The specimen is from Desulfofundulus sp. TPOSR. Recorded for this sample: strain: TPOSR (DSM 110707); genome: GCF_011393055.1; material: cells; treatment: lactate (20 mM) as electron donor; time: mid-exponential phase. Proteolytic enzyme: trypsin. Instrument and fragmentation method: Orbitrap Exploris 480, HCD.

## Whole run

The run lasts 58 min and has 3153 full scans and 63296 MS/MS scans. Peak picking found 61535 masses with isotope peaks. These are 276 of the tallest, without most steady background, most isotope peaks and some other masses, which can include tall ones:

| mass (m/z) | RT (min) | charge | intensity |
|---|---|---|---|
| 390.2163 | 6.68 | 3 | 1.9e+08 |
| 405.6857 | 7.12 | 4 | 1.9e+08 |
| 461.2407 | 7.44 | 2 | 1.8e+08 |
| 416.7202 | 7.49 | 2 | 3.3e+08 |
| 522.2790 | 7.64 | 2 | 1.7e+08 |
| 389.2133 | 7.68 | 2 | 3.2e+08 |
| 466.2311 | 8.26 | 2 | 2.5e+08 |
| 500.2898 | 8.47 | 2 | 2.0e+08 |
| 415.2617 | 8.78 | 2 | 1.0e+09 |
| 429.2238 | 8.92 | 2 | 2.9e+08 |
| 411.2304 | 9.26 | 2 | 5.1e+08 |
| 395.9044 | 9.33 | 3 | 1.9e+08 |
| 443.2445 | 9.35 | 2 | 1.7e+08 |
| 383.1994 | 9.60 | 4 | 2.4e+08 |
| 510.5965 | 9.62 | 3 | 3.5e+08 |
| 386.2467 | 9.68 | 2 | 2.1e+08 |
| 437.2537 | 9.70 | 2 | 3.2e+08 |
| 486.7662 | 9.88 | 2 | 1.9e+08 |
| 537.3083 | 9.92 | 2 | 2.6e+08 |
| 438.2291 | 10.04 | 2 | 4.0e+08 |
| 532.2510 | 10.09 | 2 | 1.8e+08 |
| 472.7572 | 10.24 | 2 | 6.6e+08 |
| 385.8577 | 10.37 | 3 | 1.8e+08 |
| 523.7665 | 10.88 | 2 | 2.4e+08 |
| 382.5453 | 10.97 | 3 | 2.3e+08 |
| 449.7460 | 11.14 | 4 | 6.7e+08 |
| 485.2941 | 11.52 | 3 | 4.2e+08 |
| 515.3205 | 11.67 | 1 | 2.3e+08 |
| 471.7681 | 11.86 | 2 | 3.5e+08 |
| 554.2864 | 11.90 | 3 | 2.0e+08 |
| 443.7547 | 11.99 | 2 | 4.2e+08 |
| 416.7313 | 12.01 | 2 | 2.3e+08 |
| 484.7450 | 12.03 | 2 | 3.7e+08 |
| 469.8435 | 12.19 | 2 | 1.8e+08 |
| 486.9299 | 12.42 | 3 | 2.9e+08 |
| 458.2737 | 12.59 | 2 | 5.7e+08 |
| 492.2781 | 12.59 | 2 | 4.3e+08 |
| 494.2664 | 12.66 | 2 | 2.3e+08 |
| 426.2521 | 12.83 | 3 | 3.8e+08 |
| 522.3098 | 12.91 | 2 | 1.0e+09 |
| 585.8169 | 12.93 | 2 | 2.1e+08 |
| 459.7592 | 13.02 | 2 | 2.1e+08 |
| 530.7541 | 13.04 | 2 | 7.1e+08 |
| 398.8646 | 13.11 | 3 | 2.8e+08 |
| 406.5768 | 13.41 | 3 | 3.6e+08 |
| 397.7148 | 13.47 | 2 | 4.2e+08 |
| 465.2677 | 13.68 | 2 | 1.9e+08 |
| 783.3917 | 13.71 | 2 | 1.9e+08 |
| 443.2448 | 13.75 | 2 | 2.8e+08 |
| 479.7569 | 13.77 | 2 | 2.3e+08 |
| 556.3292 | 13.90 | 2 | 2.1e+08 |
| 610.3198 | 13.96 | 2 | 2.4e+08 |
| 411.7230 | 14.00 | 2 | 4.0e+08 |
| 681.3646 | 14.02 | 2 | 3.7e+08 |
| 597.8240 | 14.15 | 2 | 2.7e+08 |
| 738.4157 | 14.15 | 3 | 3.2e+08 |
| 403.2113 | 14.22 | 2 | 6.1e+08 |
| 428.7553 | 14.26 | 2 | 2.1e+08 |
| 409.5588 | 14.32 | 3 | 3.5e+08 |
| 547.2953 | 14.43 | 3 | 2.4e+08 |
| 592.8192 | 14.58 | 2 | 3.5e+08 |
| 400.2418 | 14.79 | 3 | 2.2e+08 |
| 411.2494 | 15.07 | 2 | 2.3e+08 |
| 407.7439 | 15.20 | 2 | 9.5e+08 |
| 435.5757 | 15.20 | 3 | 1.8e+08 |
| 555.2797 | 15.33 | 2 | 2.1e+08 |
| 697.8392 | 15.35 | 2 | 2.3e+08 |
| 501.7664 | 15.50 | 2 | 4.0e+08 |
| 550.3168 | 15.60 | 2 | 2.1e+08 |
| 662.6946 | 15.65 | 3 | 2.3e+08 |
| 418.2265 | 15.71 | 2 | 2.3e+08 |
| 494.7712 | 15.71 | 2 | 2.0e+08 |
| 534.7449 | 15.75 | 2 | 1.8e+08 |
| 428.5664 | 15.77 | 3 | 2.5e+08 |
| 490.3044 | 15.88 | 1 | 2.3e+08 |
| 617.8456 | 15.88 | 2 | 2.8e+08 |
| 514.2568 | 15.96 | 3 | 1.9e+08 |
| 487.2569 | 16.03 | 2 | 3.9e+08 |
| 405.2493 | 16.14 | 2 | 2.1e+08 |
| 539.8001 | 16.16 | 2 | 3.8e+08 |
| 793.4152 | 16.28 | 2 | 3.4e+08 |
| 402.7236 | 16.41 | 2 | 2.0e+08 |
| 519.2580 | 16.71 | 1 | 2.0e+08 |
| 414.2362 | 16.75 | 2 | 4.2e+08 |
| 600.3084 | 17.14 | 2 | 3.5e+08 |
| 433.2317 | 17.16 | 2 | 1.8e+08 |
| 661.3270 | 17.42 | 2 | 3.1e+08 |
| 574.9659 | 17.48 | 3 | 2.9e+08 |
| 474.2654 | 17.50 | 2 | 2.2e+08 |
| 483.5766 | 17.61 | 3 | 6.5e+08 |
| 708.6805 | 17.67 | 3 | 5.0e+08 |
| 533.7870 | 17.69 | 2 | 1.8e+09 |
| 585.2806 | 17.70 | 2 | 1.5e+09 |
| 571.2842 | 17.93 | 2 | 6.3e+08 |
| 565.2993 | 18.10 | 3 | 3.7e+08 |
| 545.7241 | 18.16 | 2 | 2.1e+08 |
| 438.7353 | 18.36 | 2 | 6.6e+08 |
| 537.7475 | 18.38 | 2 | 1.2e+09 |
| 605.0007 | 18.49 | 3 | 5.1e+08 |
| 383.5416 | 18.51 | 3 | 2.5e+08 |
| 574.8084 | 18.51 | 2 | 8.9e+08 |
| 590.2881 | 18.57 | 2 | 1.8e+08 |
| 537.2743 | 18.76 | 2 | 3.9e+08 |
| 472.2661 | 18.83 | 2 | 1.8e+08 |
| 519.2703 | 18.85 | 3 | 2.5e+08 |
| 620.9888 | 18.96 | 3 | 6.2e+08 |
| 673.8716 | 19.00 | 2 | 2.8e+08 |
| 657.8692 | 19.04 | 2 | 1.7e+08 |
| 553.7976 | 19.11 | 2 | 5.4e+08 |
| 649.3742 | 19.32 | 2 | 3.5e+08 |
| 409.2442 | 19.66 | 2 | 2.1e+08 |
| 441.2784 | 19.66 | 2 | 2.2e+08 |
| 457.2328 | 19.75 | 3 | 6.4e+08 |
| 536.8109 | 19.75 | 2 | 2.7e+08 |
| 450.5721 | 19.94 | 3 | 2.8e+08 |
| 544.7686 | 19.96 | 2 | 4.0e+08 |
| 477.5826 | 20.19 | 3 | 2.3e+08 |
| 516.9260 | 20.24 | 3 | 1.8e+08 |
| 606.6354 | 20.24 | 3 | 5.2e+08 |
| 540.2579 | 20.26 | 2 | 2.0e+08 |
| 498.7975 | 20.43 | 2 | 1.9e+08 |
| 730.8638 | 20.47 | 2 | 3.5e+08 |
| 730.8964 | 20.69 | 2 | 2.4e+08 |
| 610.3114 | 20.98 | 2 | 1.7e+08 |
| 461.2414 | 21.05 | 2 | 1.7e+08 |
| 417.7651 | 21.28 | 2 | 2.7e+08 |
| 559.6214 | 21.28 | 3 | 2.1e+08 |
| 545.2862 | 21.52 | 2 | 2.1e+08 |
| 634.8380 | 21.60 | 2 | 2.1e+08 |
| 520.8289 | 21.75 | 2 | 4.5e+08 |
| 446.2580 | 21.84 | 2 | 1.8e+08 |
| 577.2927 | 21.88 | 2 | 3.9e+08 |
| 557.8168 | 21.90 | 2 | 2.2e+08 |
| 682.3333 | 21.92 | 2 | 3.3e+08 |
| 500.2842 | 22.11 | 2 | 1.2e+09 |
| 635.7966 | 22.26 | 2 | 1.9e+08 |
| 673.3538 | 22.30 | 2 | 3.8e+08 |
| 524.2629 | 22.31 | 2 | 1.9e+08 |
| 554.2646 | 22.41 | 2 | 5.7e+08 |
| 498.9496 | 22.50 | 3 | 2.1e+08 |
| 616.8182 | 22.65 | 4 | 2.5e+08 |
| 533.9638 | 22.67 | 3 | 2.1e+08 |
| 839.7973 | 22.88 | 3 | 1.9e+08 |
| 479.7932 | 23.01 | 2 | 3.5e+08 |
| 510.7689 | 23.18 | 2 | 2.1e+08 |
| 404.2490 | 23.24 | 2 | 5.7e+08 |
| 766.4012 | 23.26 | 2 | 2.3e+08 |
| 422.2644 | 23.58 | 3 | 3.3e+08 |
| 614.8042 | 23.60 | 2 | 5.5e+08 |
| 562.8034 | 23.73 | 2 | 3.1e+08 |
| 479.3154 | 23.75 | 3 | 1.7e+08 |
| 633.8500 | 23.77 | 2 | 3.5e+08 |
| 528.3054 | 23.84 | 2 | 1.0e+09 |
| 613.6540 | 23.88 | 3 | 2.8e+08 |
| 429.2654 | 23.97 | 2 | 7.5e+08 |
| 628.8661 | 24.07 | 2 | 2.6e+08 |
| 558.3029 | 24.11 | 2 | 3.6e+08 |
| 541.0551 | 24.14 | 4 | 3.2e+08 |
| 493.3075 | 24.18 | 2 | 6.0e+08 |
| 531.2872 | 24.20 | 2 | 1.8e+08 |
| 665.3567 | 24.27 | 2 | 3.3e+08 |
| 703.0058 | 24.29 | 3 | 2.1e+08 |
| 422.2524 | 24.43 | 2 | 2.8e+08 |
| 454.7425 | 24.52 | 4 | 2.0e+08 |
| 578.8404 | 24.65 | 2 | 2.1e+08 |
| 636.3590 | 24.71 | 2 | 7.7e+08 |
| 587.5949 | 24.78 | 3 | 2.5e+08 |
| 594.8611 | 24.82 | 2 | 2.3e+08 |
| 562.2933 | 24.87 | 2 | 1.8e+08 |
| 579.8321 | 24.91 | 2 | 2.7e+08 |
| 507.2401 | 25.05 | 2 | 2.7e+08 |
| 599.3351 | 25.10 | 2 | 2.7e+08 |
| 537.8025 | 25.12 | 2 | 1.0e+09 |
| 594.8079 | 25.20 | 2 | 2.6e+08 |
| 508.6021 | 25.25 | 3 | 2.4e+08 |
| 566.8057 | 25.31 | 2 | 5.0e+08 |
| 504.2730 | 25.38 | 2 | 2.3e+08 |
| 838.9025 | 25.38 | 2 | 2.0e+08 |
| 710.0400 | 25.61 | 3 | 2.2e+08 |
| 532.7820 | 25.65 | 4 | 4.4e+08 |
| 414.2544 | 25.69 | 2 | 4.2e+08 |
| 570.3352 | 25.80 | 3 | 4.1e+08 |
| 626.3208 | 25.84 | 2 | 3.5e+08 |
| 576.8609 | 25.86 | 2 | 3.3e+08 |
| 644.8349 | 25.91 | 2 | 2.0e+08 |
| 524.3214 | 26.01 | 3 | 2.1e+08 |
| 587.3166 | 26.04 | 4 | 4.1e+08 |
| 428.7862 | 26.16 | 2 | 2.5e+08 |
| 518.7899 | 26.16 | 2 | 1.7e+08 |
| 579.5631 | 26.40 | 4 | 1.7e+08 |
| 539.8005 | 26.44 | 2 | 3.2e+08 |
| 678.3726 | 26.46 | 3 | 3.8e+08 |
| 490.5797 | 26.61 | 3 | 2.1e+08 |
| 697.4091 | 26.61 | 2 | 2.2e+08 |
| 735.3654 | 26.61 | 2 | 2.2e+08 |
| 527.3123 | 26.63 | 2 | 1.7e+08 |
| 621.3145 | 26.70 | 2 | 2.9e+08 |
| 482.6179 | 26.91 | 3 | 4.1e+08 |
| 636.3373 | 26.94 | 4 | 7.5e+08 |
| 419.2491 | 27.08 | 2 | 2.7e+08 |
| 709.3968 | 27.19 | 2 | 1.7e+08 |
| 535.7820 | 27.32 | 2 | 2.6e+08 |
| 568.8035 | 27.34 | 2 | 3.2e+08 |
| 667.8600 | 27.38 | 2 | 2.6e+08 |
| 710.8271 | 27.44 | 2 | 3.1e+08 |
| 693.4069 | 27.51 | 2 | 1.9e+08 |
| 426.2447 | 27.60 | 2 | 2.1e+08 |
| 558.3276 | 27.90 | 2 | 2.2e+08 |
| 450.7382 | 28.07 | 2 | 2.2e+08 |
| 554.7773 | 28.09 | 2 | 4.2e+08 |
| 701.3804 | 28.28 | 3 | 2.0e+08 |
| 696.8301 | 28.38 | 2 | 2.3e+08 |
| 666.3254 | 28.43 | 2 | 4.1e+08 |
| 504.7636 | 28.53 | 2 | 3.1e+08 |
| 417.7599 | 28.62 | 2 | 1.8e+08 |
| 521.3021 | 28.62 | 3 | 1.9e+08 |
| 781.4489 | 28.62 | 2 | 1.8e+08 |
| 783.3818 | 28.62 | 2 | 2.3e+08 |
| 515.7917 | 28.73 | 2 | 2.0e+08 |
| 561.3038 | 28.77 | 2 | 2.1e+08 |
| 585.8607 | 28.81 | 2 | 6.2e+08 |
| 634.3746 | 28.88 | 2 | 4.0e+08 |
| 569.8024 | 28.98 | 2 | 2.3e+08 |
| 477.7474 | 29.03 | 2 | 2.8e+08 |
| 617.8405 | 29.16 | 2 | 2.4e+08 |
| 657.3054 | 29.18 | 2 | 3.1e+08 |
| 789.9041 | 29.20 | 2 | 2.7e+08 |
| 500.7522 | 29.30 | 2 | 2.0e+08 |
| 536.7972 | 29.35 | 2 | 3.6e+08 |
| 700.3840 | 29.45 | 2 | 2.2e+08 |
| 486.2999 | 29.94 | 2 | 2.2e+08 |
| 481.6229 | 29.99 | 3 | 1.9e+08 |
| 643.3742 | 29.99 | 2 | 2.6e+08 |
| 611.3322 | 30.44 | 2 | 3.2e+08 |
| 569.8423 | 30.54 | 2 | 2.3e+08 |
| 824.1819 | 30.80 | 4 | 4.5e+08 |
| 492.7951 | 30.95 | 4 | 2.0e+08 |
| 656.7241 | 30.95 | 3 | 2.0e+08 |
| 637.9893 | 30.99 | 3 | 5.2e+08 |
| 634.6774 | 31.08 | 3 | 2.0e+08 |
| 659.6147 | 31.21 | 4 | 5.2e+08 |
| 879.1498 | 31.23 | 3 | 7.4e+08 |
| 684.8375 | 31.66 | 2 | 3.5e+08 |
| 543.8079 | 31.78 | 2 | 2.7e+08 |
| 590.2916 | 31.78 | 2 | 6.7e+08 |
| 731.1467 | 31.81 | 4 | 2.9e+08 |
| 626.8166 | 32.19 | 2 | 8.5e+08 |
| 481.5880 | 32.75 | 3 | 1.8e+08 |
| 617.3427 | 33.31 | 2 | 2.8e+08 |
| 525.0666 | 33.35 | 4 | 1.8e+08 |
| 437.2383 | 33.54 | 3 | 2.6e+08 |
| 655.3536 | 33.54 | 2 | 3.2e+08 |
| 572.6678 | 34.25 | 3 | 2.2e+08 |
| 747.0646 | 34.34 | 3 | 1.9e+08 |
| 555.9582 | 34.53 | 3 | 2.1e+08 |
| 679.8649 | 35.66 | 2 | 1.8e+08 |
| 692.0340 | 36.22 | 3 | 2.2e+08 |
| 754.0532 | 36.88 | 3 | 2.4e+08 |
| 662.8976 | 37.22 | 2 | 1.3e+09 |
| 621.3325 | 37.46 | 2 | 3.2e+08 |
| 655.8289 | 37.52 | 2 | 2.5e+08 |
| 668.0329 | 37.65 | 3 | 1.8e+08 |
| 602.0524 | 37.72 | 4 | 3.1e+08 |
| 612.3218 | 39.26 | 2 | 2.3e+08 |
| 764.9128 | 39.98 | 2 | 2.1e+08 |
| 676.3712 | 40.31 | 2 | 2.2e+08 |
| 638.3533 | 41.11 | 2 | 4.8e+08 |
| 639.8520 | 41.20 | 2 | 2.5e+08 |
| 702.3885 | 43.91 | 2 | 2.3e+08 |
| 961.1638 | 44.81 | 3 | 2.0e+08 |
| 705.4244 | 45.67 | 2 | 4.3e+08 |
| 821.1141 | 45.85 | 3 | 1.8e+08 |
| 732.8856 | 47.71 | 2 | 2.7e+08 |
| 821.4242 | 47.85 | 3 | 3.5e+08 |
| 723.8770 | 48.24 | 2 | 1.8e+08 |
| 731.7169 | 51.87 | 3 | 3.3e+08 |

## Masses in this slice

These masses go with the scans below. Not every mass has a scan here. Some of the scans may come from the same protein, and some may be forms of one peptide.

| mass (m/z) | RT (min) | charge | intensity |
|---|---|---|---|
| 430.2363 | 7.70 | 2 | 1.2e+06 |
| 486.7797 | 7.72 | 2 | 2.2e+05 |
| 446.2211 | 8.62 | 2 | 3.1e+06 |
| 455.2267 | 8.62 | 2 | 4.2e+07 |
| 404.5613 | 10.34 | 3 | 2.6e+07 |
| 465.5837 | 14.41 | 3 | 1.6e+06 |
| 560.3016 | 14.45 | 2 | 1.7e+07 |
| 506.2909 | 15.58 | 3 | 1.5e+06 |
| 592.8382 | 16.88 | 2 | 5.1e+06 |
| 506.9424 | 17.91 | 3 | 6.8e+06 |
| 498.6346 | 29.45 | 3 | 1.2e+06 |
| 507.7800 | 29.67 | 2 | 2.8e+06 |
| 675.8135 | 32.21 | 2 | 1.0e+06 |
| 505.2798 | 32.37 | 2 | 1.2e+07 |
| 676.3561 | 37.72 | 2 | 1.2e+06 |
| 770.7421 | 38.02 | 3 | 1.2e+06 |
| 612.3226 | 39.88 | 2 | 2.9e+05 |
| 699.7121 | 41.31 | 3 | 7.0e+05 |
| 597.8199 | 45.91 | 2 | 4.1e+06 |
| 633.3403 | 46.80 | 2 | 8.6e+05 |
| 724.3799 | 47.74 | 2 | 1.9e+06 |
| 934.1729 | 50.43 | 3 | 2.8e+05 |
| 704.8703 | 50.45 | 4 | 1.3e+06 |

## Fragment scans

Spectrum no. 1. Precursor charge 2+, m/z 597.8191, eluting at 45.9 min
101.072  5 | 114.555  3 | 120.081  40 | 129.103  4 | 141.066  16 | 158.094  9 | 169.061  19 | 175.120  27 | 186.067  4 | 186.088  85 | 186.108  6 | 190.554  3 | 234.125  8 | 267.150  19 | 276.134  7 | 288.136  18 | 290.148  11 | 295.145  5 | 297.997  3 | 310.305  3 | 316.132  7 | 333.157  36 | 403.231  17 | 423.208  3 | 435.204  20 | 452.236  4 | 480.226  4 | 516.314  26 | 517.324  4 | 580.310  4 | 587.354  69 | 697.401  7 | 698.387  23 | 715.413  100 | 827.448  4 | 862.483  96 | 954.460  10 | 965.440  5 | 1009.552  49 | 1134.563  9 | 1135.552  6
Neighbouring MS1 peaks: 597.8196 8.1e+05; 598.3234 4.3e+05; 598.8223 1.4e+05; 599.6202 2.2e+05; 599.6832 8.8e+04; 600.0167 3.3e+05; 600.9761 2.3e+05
Interpretation: ANFFQALLDR [99%]
Peak labels:
y6: 715.413
y7: 862.483
b2: 186.088
y5: 587.354
y8: 1009.552
imm F: 120.081
b3: 333.157
y1: 175.120
y4: 516.314
y6-NH3: 698.387
FF-CO internal: 267.150
b2-NH3: 169.061
y3: 403.231
y2: 290.148
a2: 158.094
b3-NH3: 316.132
y6-H2O: 697.401
FQ internal: 276.134
FF internal: 295.145
imm Q: 101.072
b4: 480.226
FFQ internal: 423.208

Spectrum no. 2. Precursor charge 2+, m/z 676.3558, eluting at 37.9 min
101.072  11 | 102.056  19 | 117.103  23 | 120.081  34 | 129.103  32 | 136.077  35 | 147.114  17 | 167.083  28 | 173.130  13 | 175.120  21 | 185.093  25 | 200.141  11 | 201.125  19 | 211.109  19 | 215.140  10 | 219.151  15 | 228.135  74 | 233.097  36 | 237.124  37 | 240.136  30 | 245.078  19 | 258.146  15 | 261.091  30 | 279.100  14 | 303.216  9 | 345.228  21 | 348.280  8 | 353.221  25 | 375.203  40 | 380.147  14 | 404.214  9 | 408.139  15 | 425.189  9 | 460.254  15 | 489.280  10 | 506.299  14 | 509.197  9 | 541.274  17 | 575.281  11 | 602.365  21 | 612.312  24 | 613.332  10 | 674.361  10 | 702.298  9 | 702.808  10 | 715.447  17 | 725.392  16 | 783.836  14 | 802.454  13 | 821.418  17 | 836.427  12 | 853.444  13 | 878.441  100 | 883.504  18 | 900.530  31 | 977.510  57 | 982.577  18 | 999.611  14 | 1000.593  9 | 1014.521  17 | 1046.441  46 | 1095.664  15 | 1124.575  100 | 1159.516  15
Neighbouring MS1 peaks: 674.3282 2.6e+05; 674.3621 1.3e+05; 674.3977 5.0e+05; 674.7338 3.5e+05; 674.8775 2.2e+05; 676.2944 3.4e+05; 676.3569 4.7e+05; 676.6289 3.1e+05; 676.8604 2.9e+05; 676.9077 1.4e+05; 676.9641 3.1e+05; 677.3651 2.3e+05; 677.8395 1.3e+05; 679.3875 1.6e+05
Interpretation: VQFVGFVDDLGR [99%]
Peak labels:
y10: 1124.575
y8: 878.441
b2: 228.135
y9: 977.510
b3: 375.203
imm F: 120.081
y3: 345.228
y1: 175.120
b2-NH3: 211.109
y7: 821.418
y4: 460.254
imm Q: 101.072
y5: 575.281
a2: 200.141

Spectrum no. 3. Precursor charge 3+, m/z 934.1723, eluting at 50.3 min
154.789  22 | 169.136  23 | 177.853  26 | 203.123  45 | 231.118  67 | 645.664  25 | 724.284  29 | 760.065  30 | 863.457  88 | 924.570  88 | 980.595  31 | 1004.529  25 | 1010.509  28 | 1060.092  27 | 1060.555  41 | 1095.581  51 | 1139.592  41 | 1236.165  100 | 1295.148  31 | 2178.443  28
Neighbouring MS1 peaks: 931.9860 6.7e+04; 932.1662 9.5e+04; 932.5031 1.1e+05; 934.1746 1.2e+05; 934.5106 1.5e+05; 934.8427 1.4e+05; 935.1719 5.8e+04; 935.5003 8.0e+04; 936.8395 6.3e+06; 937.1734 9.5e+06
Interpretation: MVVPALAVSGDGLSGANPFAPVAIINAAR + a sodium ion in place of a proton (+21.982 Da) (site open) [40%]; or other [60%]
Peak labels:
y26²⁺: 1236.165
y9: 924.570
b2: 231.118
y23²⁺: 1095.581
a2: 203.123

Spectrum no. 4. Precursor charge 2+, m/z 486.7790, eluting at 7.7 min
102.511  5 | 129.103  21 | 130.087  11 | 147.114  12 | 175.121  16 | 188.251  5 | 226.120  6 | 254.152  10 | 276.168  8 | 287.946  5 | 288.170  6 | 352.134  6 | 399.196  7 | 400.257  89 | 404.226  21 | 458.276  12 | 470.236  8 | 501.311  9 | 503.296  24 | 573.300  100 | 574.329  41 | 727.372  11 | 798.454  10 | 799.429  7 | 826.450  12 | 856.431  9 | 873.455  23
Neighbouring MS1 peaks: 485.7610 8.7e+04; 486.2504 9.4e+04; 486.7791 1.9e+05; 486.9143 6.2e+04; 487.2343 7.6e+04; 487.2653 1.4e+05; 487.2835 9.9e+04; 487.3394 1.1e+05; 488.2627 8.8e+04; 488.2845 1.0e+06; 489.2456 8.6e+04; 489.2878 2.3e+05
Interpretation: LTSRDPGVK [75%]; or other [25%]
Peak labels:
b5: 573.300
y4: 400.257
y1-H2O: 129.103
b8: 826.450
y1: 147.114
b4: 458.276
b7: 727.372
y1-NH3: 130.087
a8: 798.454
PGV internal: 254.152

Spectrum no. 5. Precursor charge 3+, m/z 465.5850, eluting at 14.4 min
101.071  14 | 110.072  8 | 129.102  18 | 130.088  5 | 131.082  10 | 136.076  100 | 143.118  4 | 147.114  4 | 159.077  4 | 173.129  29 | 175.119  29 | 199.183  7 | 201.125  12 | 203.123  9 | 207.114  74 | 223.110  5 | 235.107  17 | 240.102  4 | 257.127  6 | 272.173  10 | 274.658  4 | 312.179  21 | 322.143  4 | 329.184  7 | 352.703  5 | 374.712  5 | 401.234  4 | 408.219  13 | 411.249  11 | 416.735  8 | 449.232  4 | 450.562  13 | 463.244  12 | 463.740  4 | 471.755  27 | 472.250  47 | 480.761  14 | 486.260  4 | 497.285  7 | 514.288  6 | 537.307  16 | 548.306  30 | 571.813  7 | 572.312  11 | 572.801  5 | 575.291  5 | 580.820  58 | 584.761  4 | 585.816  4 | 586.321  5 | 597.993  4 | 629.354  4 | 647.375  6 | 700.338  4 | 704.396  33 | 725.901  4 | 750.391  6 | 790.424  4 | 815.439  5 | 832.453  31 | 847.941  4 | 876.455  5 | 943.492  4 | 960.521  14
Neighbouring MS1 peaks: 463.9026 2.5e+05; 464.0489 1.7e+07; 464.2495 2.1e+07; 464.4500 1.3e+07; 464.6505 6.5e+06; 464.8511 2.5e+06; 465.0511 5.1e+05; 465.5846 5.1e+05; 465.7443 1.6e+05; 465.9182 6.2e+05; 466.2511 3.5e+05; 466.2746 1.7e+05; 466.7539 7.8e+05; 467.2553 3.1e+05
Interpretation: AYSLQQGVHVHR [99%]
Peak labels:
imm Y: 136.076
a2: 207.114
y10²⁺: 580.820
y8-NH3²⁺: 472.250
y6: 704.396
y7: 832.453
y4: 548.306
y1: 175.119
SL-CO internal: 173.129
y2: 312.179
b2: 235.107
y9²⁺: 537.307
imm Q: 101.071
y8: 960.521
y8²⁺: 480.761
y7-NH3²⁺: 408.219
SL internal: 201.125
y10-NH3²⁺: 572.312
y3: 411.249
y7²⁺: 416.735
imm H: 110.072
SLQ internal: 329.184
y10-H2O²⁺: 571.813
y5: 647.375
QQ internal: 257.127
y6²⁺: 352.703
y7-NH3: 815.439
y8-NH3: 943.492
y4²⁺: 274.658
b3: 322.143

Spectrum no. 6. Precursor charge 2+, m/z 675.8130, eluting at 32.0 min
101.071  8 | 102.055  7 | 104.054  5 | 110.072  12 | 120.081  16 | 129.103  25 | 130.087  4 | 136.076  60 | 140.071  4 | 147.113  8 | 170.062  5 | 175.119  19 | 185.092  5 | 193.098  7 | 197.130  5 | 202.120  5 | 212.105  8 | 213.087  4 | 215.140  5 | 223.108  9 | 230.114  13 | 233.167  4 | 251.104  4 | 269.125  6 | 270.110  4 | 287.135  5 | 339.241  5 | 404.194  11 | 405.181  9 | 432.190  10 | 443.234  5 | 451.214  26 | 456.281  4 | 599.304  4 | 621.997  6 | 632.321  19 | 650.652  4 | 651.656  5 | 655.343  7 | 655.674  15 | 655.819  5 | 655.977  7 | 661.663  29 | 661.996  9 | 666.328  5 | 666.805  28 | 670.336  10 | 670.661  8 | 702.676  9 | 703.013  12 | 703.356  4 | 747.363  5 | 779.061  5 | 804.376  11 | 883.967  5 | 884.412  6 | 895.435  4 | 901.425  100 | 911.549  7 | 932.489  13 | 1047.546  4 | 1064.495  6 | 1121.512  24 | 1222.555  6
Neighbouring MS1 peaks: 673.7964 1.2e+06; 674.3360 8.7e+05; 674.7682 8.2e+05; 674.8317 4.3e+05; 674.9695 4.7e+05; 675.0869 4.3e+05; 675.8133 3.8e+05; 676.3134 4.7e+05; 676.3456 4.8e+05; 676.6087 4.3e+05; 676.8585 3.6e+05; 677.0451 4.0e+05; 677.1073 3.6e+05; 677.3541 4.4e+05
Interpretation: QTGYPGDFFYR [99%]
Peak labels:
y7: 901.425
imm Y: 136.076
precursor-H2O²⁺: 666.805
y7²⁺: 451.214
y9: 1121.512
y1: 175.119
y4: 632.321
imm F: 120.081
b2: 230.114
y6: 804.376
b4-H2O: 432.190
a1: 101.071
b2-H2O: 212.105
y10: 1222.555
y8: 1064.495
b3-H2O: 269.125
a2: 202.120
b3: 287.135
b3-NH3: 270.110
b2-NH3: 213.087

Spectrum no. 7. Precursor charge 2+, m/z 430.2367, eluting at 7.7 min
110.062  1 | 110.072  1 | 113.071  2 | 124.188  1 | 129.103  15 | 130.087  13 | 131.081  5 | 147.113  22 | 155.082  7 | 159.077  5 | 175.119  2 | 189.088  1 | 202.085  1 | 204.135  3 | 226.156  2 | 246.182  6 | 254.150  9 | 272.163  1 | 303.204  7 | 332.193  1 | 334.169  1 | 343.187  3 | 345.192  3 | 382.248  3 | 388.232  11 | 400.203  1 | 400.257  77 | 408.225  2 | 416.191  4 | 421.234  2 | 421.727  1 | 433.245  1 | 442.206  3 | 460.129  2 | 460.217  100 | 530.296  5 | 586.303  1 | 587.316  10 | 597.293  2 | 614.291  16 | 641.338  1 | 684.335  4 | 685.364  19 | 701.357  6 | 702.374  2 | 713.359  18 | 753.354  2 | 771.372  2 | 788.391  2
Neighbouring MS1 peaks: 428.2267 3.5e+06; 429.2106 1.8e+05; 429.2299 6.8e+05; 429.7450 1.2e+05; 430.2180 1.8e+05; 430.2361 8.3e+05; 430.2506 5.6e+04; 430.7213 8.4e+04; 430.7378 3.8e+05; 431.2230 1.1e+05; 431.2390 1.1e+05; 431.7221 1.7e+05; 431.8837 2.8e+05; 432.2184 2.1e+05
Interpretation: TSRDPGVK [99%]
Peak labels:
b4: 460.217
y4: 400.257
y1: 147.113
a7: 685.364
b7: 713.359
b6: 614.291
y1-H2O: 129.103
y1-NH3: 130.087
PGV internal: 254.150
y3: 303.204
PG internal: 155.082
y2: 246.182
b4-H2O: 442.206
y4-H2O: 382.248
b3: 345.192
precursor-H2O²⁺: 421.234
b2: 189.088
precursor-NH3²⁺: 421.727

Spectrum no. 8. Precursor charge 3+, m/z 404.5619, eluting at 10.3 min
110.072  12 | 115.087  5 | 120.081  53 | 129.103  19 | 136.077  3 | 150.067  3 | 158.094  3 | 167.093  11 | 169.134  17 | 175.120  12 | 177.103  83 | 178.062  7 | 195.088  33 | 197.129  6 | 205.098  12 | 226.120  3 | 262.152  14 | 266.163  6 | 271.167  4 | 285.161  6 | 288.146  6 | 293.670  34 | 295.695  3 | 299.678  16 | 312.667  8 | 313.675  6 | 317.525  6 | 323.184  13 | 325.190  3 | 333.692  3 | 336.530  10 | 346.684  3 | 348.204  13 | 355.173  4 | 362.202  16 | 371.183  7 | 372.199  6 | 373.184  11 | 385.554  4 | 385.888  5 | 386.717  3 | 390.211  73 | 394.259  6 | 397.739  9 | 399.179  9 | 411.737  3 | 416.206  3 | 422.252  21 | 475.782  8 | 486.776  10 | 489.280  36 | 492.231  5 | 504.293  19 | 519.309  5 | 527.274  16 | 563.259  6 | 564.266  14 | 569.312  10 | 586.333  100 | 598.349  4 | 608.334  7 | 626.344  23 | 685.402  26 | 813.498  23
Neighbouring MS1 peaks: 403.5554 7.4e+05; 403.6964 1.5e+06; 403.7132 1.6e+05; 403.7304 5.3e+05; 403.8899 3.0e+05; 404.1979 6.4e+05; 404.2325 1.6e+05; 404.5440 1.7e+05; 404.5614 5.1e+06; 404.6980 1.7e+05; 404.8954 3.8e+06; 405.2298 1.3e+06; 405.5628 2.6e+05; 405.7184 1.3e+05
Interpretation: no reliable match

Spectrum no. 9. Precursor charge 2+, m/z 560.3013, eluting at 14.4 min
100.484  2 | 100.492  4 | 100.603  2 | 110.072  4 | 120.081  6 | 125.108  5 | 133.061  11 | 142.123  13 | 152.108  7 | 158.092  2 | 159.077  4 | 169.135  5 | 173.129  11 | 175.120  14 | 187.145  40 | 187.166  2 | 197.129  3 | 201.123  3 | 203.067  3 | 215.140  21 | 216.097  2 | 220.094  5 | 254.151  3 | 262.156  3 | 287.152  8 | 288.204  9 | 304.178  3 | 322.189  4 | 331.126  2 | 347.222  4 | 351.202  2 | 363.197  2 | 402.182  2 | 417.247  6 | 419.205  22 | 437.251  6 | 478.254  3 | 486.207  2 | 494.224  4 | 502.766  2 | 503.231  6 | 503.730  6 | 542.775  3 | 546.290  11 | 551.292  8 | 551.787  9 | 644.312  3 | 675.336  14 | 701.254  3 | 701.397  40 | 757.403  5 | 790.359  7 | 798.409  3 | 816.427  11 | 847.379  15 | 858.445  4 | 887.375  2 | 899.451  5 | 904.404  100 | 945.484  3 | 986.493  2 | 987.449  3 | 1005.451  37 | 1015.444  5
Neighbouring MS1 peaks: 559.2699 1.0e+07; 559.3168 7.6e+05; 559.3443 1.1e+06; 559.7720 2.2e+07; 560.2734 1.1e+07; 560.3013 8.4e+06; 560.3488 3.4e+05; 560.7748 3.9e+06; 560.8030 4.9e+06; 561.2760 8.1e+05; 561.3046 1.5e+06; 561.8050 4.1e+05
Interpretation: no peptide assigned

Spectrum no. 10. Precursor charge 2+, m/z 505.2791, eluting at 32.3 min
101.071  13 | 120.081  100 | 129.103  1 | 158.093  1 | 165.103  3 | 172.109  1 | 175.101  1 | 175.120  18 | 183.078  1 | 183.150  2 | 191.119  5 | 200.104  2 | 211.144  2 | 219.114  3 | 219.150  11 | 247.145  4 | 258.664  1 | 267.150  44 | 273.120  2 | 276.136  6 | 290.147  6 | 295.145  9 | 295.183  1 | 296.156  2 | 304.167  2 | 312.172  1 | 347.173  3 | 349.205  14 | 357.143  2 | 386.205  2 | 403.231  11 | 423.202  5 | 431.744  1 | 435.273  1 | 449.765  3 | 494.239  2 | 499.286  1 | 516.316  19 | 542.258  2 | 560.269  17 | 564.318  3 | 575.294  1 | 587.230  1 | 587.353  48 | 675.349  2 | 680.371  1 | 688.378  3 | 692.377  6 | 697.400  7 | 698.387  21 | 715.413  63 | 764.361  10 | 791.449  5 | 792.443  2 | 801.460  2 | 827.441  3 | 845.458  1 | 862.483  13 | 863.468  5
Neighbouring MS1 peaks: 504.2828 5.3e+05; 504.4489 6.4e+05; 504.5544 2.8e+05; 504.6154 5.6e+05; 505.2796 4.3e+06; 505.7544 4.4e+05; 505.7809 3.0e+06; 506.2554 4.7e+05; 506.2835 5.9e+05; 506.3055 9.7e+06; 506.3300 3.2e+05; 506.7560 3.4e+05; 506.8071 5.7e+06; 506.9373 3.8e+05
Relative to scan 1, this peptide measures about 185.08 Da lighter. The peaks in common include that scan's y1, y2, y3, y4, y5, y6 and y7. Shifted by that mass: scan 1's b4 to 295.145 (b2 here).
Interpretation: FFQALLDR [99%]
Peak labels:
imm F: 120.081
y6: 715.413
y5: 587.353
a2: 267.150
y6-NH3: 698.387
y4: 516.316
y1: 175.120
y6-H2O²⁺: 349.205
y7: 862.483
imm Q: 101.071
y3: 403.231
b2: 295.145
y6-H2O: 697.400
FQ internal: 276.136
y2: 290.147
b3: 423.202
FQA internal: 347.173
QA internal: 200.104
y3-NH3: 386.205
y2-NH3: 273.120
b4: 494.239
QA-CO internal: 172.109
y4²⁺: 258.664
y7²⁺: 431.744
y4-NH3: 499.286
y1-NH3: 158.093
y7-NH3: 845.458

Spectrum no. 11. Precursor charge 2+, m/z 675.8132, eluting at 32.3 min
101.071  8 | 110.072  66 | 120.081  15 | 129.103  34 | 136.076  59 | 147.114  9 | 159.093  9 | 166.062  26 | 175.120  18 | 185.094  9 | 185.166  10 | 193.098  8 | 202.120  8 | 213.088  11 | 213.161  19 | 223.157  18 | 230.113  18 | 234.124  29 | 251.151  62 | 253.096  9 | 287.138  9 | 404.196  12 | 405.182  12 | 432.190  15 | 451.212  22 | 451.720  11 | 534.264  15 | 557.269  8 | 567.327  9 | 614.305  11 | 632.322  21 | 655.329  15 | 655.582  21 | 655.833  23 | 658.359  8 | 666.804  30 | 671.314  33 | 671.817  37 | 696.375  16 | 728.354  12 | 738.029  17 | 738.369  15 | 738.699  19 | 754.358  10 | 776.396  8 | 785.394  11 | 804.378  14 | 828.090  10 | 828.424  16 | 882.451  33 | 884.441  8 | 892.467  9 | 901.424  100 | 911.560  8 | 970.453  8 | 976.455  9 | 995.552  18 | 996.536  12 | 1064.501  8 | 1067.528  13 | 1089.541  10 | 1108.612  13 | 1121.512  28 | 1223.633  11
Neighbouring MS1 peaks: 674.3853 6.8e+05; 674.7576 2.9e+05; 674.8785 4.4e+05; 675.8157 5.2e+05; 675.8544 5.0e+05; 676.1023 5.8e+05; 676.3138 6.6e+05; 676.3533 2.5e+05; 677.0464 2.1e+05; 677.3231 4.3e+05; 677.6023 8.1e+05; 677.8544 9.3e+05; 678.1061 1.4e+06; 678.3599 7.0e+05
Same precursor as scan 6 and at about the same time. Recurring here: scan 6's b3, y1, y4, y6, y7, y7²⁺, y8 and y9.
Interpretation: QTGYPGDFFYR [99%]
Peak labels:
y7: 901.424
imm Y: 136.076
precursor-H2O²⁺: 666.804
y9: 1121.512
y7²⁺: 451.212
y4: 632.322
b2: 230.113
y1: 175.120
imm F: 120.081
b4-H2O: 432.190
y6: 804.378
b2-NH3: 213.088
b3: 287.138
a1: 101.071
a2: 202.120
y8: 1064.501

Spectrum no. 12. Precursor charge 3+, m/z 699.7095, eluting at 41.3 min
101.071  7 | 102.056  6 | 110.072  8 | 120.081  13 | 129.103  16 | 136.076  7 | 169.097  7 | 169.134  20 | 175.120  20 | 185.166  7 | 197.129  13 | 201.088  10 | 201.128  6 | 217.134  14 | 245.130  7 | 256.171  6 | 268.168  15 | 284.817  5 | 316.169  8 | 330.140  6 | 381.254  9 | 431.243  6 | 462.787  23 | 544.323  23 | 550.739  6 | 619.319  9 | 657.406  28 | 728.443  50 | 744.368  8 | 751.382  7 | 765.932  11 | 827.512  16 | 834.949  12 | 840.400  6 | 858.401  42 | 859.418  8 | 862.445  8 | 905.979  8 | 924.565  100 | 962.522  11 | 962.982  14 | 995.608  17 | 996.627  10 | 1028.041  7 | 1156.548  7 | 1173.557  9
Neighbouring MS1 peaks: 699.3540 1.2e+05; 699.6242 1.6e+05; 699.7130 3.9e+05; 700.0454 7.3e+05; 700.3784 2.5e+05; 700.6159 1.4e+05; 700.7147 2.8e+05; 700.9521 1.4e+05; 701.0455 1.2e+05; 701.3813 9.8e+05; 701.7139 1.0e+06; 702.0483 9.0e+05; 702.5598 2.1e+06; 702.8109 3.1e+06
Interpretation: VSGDGLSGANPFAPVAIINAAR [90%]
Peak labels:
y9: 924.565
y7: 728.443
b10: 858.401
y6: 657.406
y9²⁺: 462.787
y5: 544.323
PV-CO internal: 169.134
y1: 175.120
y10: 995.608
y8: 827.512
APV internal: 268.168
PF-CO internal: 217.134
PV internal: 197.129
imm F: 120.081
b13: 1173.557
PVAI internal: 381.254
PFA internal: 316.169
b2-H2O: 169.097
b13-NH3: 1156.548
PF internal: 245.130
y4: 431.243
b10-H2O: 840.400
SGAN internal: 330.140

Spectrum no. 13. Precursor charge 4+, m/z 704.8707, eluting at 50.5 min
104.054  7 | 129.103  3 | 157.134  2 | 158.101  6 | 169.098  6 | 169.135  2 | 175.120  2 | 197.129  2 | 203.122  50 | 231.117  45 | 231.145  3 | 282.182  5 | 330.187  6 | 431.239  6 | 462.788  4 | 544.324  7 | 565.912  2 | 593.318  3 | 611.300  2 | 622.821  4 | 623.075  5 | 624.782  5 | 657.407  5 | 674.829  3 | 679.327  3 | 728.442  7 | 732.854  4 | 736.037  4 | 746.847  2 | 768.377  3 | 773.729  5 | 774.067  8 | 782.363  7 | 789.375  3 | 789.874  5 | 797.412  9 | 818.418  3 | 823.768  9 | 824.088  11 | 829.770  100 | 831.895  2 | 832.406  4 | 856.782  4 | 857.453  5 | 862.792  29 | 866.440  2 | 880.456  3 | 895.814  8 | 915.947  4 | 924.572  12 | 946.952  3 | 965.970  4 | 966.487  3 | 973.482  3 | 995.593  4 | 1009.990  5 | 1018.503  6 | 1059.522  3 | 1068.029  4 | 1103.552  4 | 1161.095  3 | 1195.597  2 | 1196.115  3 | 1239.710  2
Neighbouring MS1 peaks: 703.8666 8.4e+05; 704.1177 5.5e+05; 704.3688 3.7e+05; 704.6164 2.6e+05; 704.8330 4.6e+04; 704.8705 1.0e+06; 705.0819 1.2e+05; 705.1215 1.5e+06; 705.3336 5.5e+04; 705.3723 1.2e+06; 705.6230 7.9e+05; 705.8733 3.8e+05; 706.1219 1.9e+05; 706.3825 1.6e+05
Compared with scan 12, this peptide measures about 719.35 Da heavier. Shared peaks include that scan's y1, y4, y5, y6, y7, y9, y9²⁺ and y10.
Interpretation: MVVPALAVSGDGLSGANPFAPVAIINAAR, carrying a calcium ion in place of two protons (+37.947 Da) at an undetermined site [90%]
Peak labels:
a2: 203.122
b2: 231.117
y9: 924.572
y5: 544.324
y7: 728.442
imm M: 104.054
y21²⁺: 1018.503
b3: 330.187
y4: 431.239
y21-NH3²⁺: 1009.990
PAL internal: 282.182
y6: 657.407
y23²⁺: 1103.552
y22²⁺: 1068.029
y10: 995.593
y20-H2O²⁺: 965.970
y9²⁺: 462.788
y20-NH3²⁺: 966.487
y22-NH3²⁺: 1059.522
y1: 175.120
y12: 1239.710

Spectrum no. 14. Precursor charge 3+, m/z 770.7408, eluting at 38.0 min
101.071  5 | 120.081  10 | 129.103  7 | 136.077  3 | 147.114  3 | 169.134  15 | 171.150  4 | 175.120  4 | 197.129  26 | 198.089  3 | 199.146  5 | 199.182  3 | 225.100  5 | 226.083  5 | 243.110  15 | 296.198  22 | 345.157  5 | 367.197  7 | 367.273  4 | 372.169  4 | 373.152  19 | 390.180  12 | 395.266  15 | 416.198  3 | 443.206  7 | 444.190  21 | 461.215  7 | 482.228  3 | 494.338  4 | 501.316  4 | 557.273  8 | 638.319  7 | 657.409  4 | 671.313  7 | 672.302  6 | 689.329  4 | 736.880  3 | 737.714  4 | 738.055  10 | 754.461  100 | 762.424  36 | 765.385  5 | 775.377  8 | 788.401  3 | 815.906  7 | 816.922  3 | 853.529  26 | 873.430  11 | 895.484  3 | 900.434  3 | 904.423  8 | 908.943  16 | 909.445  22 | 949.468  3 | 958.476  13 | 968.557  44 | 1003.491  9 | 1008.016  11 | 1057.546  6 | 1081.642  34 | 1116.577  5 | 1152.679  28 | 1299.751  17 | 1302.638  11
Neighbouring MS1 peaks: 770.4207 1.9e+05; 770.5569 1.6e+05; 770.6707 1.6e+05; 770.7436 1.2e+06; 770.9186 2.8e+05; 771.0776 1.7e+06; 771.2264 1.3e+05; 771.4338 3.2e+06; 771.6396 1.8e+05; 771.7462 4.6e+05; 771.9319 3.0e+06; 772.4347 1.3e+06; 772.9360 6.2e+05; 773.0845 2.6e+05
Interpretation: VPVVVADTGGLGEIVEHGVDGYK [99%]
Peak labels:
b2: 197.129
b3: 296.198
y18²⁺+i: 909.445
y18²⁺: 908.943
b4: 395.266
a2: 169.134
y19²⁺: 958.476
y12: 1302.638
y20²⁺: 1008.016
y17²⁺: 873.430
y9: 1003.491
y7: 775.377
y8: 904.423
y16²⁺: 815.906
y3: 367.197
y1-H2O: 129.103
y6: 638.319
y21²⁺: 1057.546
y10: 1116.577
y15²⁺: 765.385
y22³⁺: 737.714
b5: 494.338
a4: 367.273
b10: 895.484
y1: 147.114
y18-NH3²⁺: 900.434
y4: 482.228
y19-H2O²⁺: 949.468
y14²⁺: 736.880
imm Y: 136.077

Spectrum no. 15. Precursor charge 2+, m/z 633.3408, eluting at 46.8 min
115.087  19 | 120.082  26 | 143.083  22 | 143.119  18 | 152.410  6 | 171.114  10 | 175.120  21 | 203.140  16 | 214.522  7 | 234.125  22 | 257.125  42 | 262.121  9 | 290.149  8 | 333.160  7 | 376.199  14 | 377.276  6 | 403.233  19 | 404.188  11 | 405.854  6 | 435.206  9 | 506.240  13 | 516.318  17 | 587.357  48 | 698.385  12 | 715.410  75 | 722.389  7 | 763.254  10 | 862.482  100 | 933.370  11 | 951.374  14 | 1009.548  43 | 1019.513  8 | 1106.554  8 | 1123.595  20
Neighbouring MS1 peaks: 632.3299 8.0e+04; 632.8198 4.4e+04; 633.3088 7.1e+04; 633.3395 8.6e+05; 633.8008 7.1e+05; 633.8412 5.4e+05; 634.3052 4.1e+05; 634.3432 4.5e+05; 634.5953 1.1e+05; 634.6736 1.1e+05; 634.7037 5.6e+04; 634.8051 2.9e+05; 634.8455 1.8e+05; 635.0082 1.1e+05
Relative to scan 1, the neutral mass is about 71.04 Da heavier. The peaks in common include scan 1's y1, y2, y3, y4, y5, y6, y7 and y8. Shifted by that mass: scan 1's b2 to 257.125 (b3 here).
Interpretation: AANFFQALLDR [99%]
Peak labels:
y7: 862.482
y6: 715.410
y5: 587.357
y8: 1009.548
b3: 257.125
imm F: 120.082
NF-CO internal: 234.125
b2: 143.083
y1: 175.120
y9: 1123.595
a2: 115.087
y3: 403.233
y4: 516.318
a4: 376.199
y6-NH3: 698.385
b4: 404.188
NF internal: 262.121
y2: 290.149
y9-NH3: 1106.554
ANF internal: 333.160

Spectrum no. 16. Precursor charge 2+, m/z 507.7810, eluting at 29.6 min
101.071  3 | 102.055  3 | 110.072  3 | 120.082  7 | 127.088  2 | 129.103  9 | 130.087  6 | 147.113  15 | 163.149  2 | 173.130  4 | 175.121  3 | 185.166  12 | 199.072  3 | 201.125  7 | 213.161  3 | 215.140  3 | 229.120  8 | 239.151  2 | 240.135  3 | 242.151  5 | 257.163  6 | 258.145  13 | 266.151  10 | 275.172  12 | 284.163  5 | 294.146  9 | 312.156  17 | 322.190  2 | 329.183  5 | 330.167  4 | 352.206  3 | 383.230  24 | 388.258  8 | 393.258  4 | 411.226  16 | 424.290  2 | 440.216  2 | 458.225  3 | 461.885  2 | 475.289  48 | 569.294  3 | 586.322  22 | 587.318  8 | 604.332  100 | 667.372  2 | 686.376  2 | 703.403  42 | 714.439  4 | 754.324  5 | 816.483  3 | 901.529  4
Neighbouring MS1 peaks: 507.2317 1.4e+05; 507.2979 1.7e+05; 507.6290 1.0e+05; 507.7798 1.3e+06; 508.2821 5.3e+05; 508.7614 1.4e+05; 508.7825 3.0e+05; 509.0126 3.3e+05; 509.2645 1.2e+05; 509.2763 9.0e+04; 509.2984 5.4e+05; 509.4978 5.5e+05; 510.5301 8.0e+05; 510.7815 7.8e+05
Interpretation: [Gln->pyro-Glu]-QSLVESLQK [99%]
Peak labels:
y5: 604.332
y4: 475.289
y6: 703.403
a4: 383.230
y5-H2O: 586.322
b3: 312.156
b4: 411.226
y1: 147.113
y2-NH3: 258.145
y2: 275.172
LV-CO internal: 185.166
y1-H2O: 129.103
b3-H2O: 294.146
y3: 388.258
VE internal: 229.120
SL internal: 201.125
y2-H2O: 257.163
y1-NH3: 130.087
a3: 284.163
LQ internal: 242.151
SLQ internal: 329.183
ESL internal: 330.167
SL-CO internal: 173.130
b2: 199.072
LV internal: 213.161
imm Q: 101.071
ESLQ internal: 458.225
y7: 816.483
y6²⁺: 352.206
imm E: 102.055
y6-NH3: 686.376

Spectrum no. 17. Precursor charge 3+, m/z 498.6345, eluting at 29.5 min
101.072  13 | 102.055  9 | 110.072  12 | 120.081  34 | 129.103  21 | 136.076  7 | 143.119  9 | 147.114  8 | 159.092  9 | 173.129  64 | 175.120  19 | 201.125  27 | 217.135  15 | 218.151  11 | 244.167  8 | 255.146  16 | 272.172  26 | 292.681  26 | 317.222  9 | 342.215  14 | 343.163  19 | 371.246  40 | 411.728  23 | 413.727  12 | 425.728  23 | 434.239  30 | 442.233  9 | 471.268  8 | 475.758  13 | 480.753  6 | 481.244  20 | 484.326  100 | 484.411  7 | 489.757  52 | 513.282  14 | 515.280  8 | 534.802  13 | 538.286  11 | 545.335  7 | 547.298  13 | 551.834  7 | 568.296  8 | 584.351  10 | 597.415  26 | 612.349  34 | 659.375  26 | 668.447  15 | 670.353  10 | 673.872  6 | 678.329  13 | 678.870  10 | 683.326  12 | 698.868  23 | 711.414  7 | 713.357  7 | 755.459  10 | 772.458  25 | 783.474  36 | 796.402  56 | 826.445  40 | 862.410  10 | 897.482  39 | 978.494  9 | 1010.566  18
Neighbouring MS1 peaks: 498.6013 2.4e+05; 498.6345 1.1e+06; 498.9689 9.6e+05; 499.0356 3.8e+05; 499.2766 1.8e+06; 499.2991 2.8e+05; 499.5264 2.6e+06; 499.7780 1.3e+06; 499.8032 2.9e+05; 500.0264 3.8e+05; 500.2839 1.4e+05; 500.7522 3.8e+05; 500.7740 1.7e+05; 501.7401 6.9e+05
Interpretation: LDRQVVDALIVPR [99%]
Peak labels:
y4: 484.326
y3: 371.246
b7: 826.445
b8: 897.482
y7: 783.474
b5: 612.349
a2: 201.125
y2: 272.172
y5: 597.415
y1: 175.120
b9: 1010.566
y2-NH3: 255.146
y6: 668.447
b4: 513.282
imm Q: 101.072
b7²⁺: 413.727
a5: 584.351
QVVD internal: 442.233
b6: 711.414

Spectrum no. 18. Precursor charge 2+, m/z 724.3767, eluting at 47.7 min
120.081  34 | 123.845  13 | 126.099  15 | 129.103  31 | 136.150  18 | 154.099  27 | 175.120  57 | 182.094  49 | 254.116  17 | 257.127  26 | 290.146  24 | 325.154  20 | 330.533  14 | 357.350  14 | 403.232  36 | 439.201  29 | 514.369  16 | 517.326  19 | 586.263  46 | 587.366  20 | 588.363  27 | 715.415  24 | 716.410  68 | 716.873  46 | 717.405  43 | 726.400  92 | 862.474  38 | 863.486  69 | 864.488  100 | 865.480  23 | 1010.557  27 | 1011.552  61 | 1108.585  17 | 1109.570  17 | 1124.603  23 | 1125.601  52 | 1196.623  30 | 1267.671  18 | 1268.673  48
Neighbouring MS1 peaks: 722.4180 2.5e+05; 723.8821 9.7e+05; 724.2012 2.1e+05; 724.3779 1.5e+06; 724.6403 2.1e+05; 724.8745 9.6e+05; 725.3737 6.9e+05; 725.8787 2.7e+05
Relative to scan 15, this peptide measures about 182.07 Da heavier. The peaks in common include that scan's y1, y2, y3, y5, y6 and y7. Shifted by that mass: scan 15's b2 to 325.154 (b4 here), b3 to 439.201 (b5 here), b4 to 586.263 (b6 here).
Interpretation: [Gln->pyro-Glu]-QAAANFFQALLDR [99%]
Peak labels:
y1: 175.120
b6: 586.263
y7: 862.474
y3: 403.232
imm F: 120.081
b5: 439.201
AAN internal: 257.127
y6: 715.415
y2: 290.146
b4: 325.154
y5: 587.366
b3: 254.116

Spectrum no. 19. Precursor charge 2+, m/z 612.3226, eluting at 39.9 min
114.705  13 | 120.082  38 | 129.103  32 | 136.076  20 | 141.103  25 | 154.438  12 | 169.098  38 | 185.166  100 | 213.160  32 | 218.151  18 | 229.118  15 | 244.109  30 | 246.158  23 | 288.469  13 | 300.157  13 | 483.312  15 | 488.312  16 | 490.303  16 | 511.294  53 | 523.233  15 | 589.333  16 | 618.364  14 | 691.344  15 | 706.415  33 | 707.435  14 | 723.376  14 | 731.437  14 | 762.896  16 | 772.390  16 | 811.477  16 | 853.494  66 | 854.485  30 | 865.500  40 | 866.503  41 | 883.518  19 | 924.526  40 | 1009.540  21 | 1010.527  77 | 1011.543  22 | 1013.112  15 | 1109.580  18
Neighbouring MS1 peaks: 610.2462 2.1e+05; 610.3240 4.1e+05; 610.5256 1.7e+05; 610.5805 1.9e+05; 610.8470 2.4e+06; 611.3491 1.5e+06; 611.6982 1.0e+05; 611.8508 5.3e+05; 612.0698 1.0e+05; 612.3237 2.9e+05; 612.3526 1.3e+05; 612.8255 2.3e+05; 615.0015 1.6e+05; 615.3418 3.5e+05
Interpretation: none found

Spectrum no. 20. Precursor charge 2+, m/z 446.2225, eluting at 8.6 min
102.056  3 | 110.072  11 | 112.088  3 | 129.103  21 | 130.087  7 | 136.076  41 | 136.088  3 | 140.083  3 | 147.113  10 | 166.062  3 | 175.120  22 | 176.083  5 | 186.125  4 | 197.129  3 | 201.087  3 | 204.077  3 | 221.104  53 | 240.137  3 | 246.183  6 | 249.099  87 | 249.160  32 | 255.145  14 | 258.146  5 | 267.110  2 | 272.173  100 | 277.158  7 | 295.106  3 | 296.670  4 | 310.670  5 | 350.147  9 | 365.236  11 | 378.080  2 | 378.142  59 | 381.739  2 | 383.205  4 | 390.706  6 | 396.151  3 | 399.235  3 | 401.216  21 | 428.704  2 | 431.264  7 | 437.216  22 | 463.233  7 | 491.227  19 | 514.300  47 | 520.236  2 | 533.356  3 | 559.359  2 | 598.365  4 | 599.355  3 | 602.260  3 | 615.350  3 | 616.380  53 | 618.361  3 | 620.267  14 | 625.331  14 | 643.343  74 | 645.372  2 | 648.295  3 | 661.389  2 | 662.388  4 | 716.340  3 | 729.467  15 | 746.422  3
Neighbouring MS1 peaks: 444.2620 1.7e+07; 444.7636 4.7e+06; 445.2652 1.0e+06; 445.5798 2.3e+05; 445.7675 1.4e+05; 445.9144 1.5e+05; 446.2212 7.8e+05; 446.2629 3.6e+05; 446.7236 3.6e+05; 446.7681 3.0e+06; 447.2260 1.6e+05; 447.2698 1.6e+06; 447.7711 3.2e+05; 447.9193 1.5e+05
Interpretation: [Glu->pyro-Glu]-EHELEPR [90%]
Peak labels:
y2: 272.173
b2: 249.099
y5: 643.343
b3: 378.142
a2: 221.104
y4: 514.300
precursor-H2O²⁺: 437.216
y1: 175.120
y3: 401.216
b4: 491.227
y2-NH3: 255.145
y5-H2O: 625.331
b5: 620.267
imm H: 110.072
a3: 350.147
a4: 463.233
y6²⁺: 390.706
y3-H2O: 383.205
b5-H2O: 602.260
imm R-NH3: 112.088
imm E: 102.056
HE internal: 267.110

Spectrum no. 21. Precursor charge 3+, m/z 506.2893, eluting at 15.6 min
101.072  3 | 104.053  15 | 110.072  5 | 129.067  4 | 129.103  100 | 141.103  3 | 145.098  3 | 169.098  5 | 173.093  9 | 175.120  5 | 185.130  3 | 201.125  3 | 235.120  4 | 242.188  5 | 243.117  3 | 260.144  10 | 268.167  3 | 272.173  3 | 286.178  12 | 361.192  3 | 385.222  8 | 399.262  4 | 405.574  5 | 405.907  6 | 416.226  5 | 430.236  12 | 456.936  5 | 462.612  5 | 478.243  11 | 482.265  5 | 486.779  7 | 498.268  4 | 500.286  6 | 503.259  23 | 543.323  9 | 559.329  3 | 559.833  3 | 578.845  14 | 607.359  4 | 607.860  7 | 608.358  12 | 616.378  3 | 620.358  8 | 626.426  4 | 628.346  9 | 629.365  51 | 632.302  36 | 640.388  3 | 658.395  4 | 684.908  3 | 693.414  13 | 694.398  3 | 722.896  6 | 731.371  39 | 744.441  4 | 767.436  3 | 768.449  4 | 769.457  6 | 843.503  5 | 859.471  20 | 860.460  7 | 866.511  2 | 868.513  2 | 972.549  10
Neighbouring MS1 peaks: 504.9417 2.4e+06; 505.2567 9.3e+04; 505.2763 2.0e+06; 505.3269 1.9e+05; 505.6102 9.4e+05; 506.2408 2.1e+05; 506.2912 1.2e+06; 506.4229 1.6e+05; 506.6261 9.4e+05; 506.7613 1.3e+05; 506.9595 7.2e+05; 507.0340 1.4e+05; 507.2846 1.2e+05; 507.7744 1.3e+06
Interpretation: MKTALLKVESGSPR [99%]
Peak labels:
y12²⁺: 629.365
y7: 731.371
y6: 632.302
y5: 503.259
y8: 859.471
imm M: 104.053
y11²⁺: 578.845
y13²⁺: 693.414
TAL internal: 286.178
y8²⁺: 430.236
b2: 260.144
y9: 972.549
y10²⁺: 543.323
TA internal: 173.093
y12-H2O²⁺: 620.358
y9²⁺: 486.779
precursor-H2O³⁺: 500.286
y4: 416.226
y13³⁺: 462.612
LK internal: 242.188
y1: 175.120
b6: 658.395
TALL internal: 399.262
TAL-H2O internal: 268.167
TA-CO internal: 145.098
y2: 272.173
b3: 361.192
b2-NH3: 243.117
AL internal: 185.130
y13-NH3²⁺: 684.908
b6-H2O: 640.388

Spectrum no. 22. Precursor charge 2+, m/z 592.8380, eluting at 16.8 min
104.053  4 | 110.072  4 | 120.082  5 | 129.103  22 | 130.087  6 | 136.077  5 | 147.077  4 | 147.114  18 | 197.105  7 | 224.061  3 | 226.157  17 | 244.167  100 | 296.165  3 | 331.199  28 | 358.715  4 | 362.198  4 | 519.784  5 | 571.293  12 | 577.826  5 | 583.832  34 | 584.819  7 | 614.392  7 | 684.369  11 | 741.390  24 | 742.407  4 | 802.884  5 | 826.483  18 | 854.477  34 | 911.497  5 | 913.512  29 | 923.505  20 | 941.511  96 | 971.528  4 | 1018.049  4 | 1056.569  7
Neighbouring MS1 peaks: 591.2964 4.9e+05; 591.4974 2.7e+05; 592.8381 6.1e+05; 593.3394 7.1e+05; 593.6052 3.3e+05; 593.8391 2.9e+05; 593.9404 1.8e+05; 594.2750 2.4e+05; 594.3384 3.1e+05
Interpretation: GRVEELGLSPK [99%]
Peak labels:
y2: 244.167
b9: 941.511
precursor-H2O²⁺: 583.832
b8: 854.477
a9: 913.512
y3: 331.199
b7: 741.390
y1-H2O: 129.103
b9-H2O: 923.505
a8: 826.483
y1: 147.114
y2-H2O: 226.157
b5: 571.293
b6: 684.369
b2-NH3: 197.105
y6: 614.392
y1-NH3: 130.087
b10²⁺: 519.784
b7-H2O²⁺: 362.198

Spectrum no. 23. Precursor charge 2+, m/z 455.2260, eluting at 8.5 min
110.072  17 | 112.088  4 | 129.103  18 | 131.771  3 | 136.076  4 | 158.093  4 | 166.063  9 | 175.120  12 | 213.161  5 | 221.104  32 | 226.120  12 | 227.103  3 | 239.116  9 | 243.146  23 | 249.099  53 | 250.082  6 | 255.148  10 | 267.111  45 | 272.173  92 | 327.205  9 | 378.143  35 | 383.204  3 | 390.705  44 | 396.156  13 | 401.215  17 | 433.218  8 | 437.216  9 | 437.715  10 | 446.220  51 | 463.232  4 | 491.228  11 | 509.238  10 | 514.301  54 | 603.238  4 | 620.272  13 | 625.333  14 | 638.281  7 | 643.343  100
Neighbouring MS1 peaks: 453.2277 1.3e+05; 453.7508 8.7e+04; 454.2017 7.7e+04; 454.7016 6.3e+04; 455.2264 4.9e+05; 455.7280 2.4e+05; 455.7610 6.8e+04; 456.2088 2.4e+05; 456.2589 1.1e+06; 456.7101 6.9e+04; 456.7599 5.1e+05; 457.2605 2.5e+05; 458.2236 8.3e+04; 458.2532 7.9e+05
Compared with scan 20, the neutral mass is about 18.01 Da heavier. The peaks in common include scan 20's y1, y2, y3, y4, y5 and y6²⁺. Moved by the same mass: that scan's b2 to 267.111, b3 to 396.156, b4 to 509.238, b5 to 638.281.
Interpretation: EHELEPR [99%]
Peak labels:
y5: 643.343
y2: 272.173
y4: 514.301
b2-H2O: 249.099
precursor-H2O²⁺: 446.220
b2: 267.111
y6²⁺: 390.705
b3-H2O: 378.143
imm H: 110.072
y3: 401.215
y5-H2O: 625.333
b3: 396.156
b5-H2O: 620.272
y1: 175.120
b4-H2O: 491.228
b4: 509.238
y2-NH3: 255.148
a2: 239.116
b5: 638.281
y1-NH3: 158.093
imm R-NH3: 112.088
EP internal: 227.103
y3-H2O: 383.204

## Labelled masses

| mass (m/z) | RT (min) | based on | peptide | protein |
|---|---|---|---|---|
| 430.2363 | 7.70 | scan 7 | TSRDPGVK | Formate dehydrogenase subunit beta (A0A1M6DTW8) |
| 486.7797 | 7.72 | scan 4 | LTSRDPGVK (uncertain) | Formate dehydrogenase subunit beta (A0A1M6DTW8), if the peptide is right |
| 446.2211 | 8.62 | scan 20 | [Glu->pyro-Glu]-EHELEPR | Formate dehydrogenase subunit beta (A0A1M6DTW8) |
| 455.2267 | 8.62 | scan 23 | EHELEPR | Formate dehydrogenase subunit beta (A0A1M6DTW8) |
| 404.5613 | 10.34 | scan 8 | unlabelled | - |
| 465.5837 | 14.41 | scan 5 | AYSLQQGVHVHR | 1,4-alpha-glucan branching enzyme (A0A1M6CBA7) |
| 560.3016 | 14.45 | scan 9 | unlabelled | - |
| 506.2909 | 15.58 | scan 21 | MKTALLKVESGSPR | Formate dehydrogenase subunit beta (A0A1M6DTW8) |
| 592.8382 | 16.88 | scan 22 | GRVEELGLSPK | 1,4-alpha-glucan branching enzyme (A0A1M6CBA7) |
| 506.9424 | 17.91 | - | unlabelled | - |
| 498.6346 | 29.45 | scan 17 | LDRQVVDALIVPR | Formate dehydrogenase subunit beta (A0A1M6DTW8) |
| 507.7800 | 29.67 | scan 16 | [Gln->pyro-Glu]-QSLVESLQK | Formate dehydrogenase subunit beta (A0A1M6DTW8) |
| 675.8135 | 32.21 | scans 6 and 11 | QTGYPGDFFYR | 1,4-alpha-glucan branching enzyme (A0A1M6CBA7) |
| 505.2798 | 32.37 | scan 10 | FFQALLDR | Formate dehydrogenase subunit beta (A0A1M6DTW8) |
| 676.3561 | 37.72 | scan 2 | VQFVGFVDDLGR | 1,4-alpha-glucan branching enzyme (A0A1M6CBA7) |
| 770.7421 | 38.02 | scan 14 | VPVVVADTGGLGEIVEHGVDGYK | 1,4-alpha-glucan branching enzyme (A0A1M6CBA7) |
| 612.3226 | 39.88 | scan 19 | unlabelled | - |
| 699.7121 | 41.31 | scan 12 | VSGDGLSGANPFAPVAIINAAR | Formate dehydrogenase subunit beta (A0A1M6DTW8) |
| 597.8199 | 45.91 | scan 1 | ANFFQALLDR | Formate dehydrogenase subunit beta (A0A1M6DTW8) |
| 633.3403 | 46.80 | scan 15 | AANFFQALLDR | Formate dehydrogenase subunit beta (A0A1M6DTW8) |
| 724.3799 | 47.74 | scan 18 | [Gln->pyro-Glu]-QAAANFFQALLDR | Formate dehydrogenase subunit beta (A0A1M6DTW8) |
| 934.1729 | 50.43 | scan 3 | MVVPALAVSGDGLSGANPFAPVAIINAAR with a sodium ion in place of a proton (+21.982 Da); the site is not settled (only a guess) | Formate dehydrogenase subunit beta (A0A1M6DTW8), if the peptide is right |
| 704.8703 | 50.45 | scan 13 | MVVPALAVSGDGLSGANPFAPVAIINAAR with a calcium ion in place of two protons (+37.947 Da) (unlocalised) | Formate dehydrogenase subunit beta (A0A1M6DTW8) |

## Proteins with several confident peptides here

- Scans 1, 7, 10, 12, 13, 15, 16, 17, 18, 20, 21 and 23: 11 peptides of Formate dehydrogenase subunit beta (SAMN02745219_00997, A0A1M6DTW8, Desulfofundulus thermosubterraneus). These scans cover residues 1-37, 44-72, 78-85, 218-226 and 369-375 of its 375 residues. Scans 3 and 4 may belong here too.
- Scans 2, 5, 6, 11, 14 and 22: 5 peptides of 1,4-alpha-glucan branching enzyme (SAMN02745219_00624, A0A1M6CBA7, Desulfofundulus thermosubterraneus). These scans cover residues 253-263, 588-599, 796-818 and 849-871 of its 938 residues.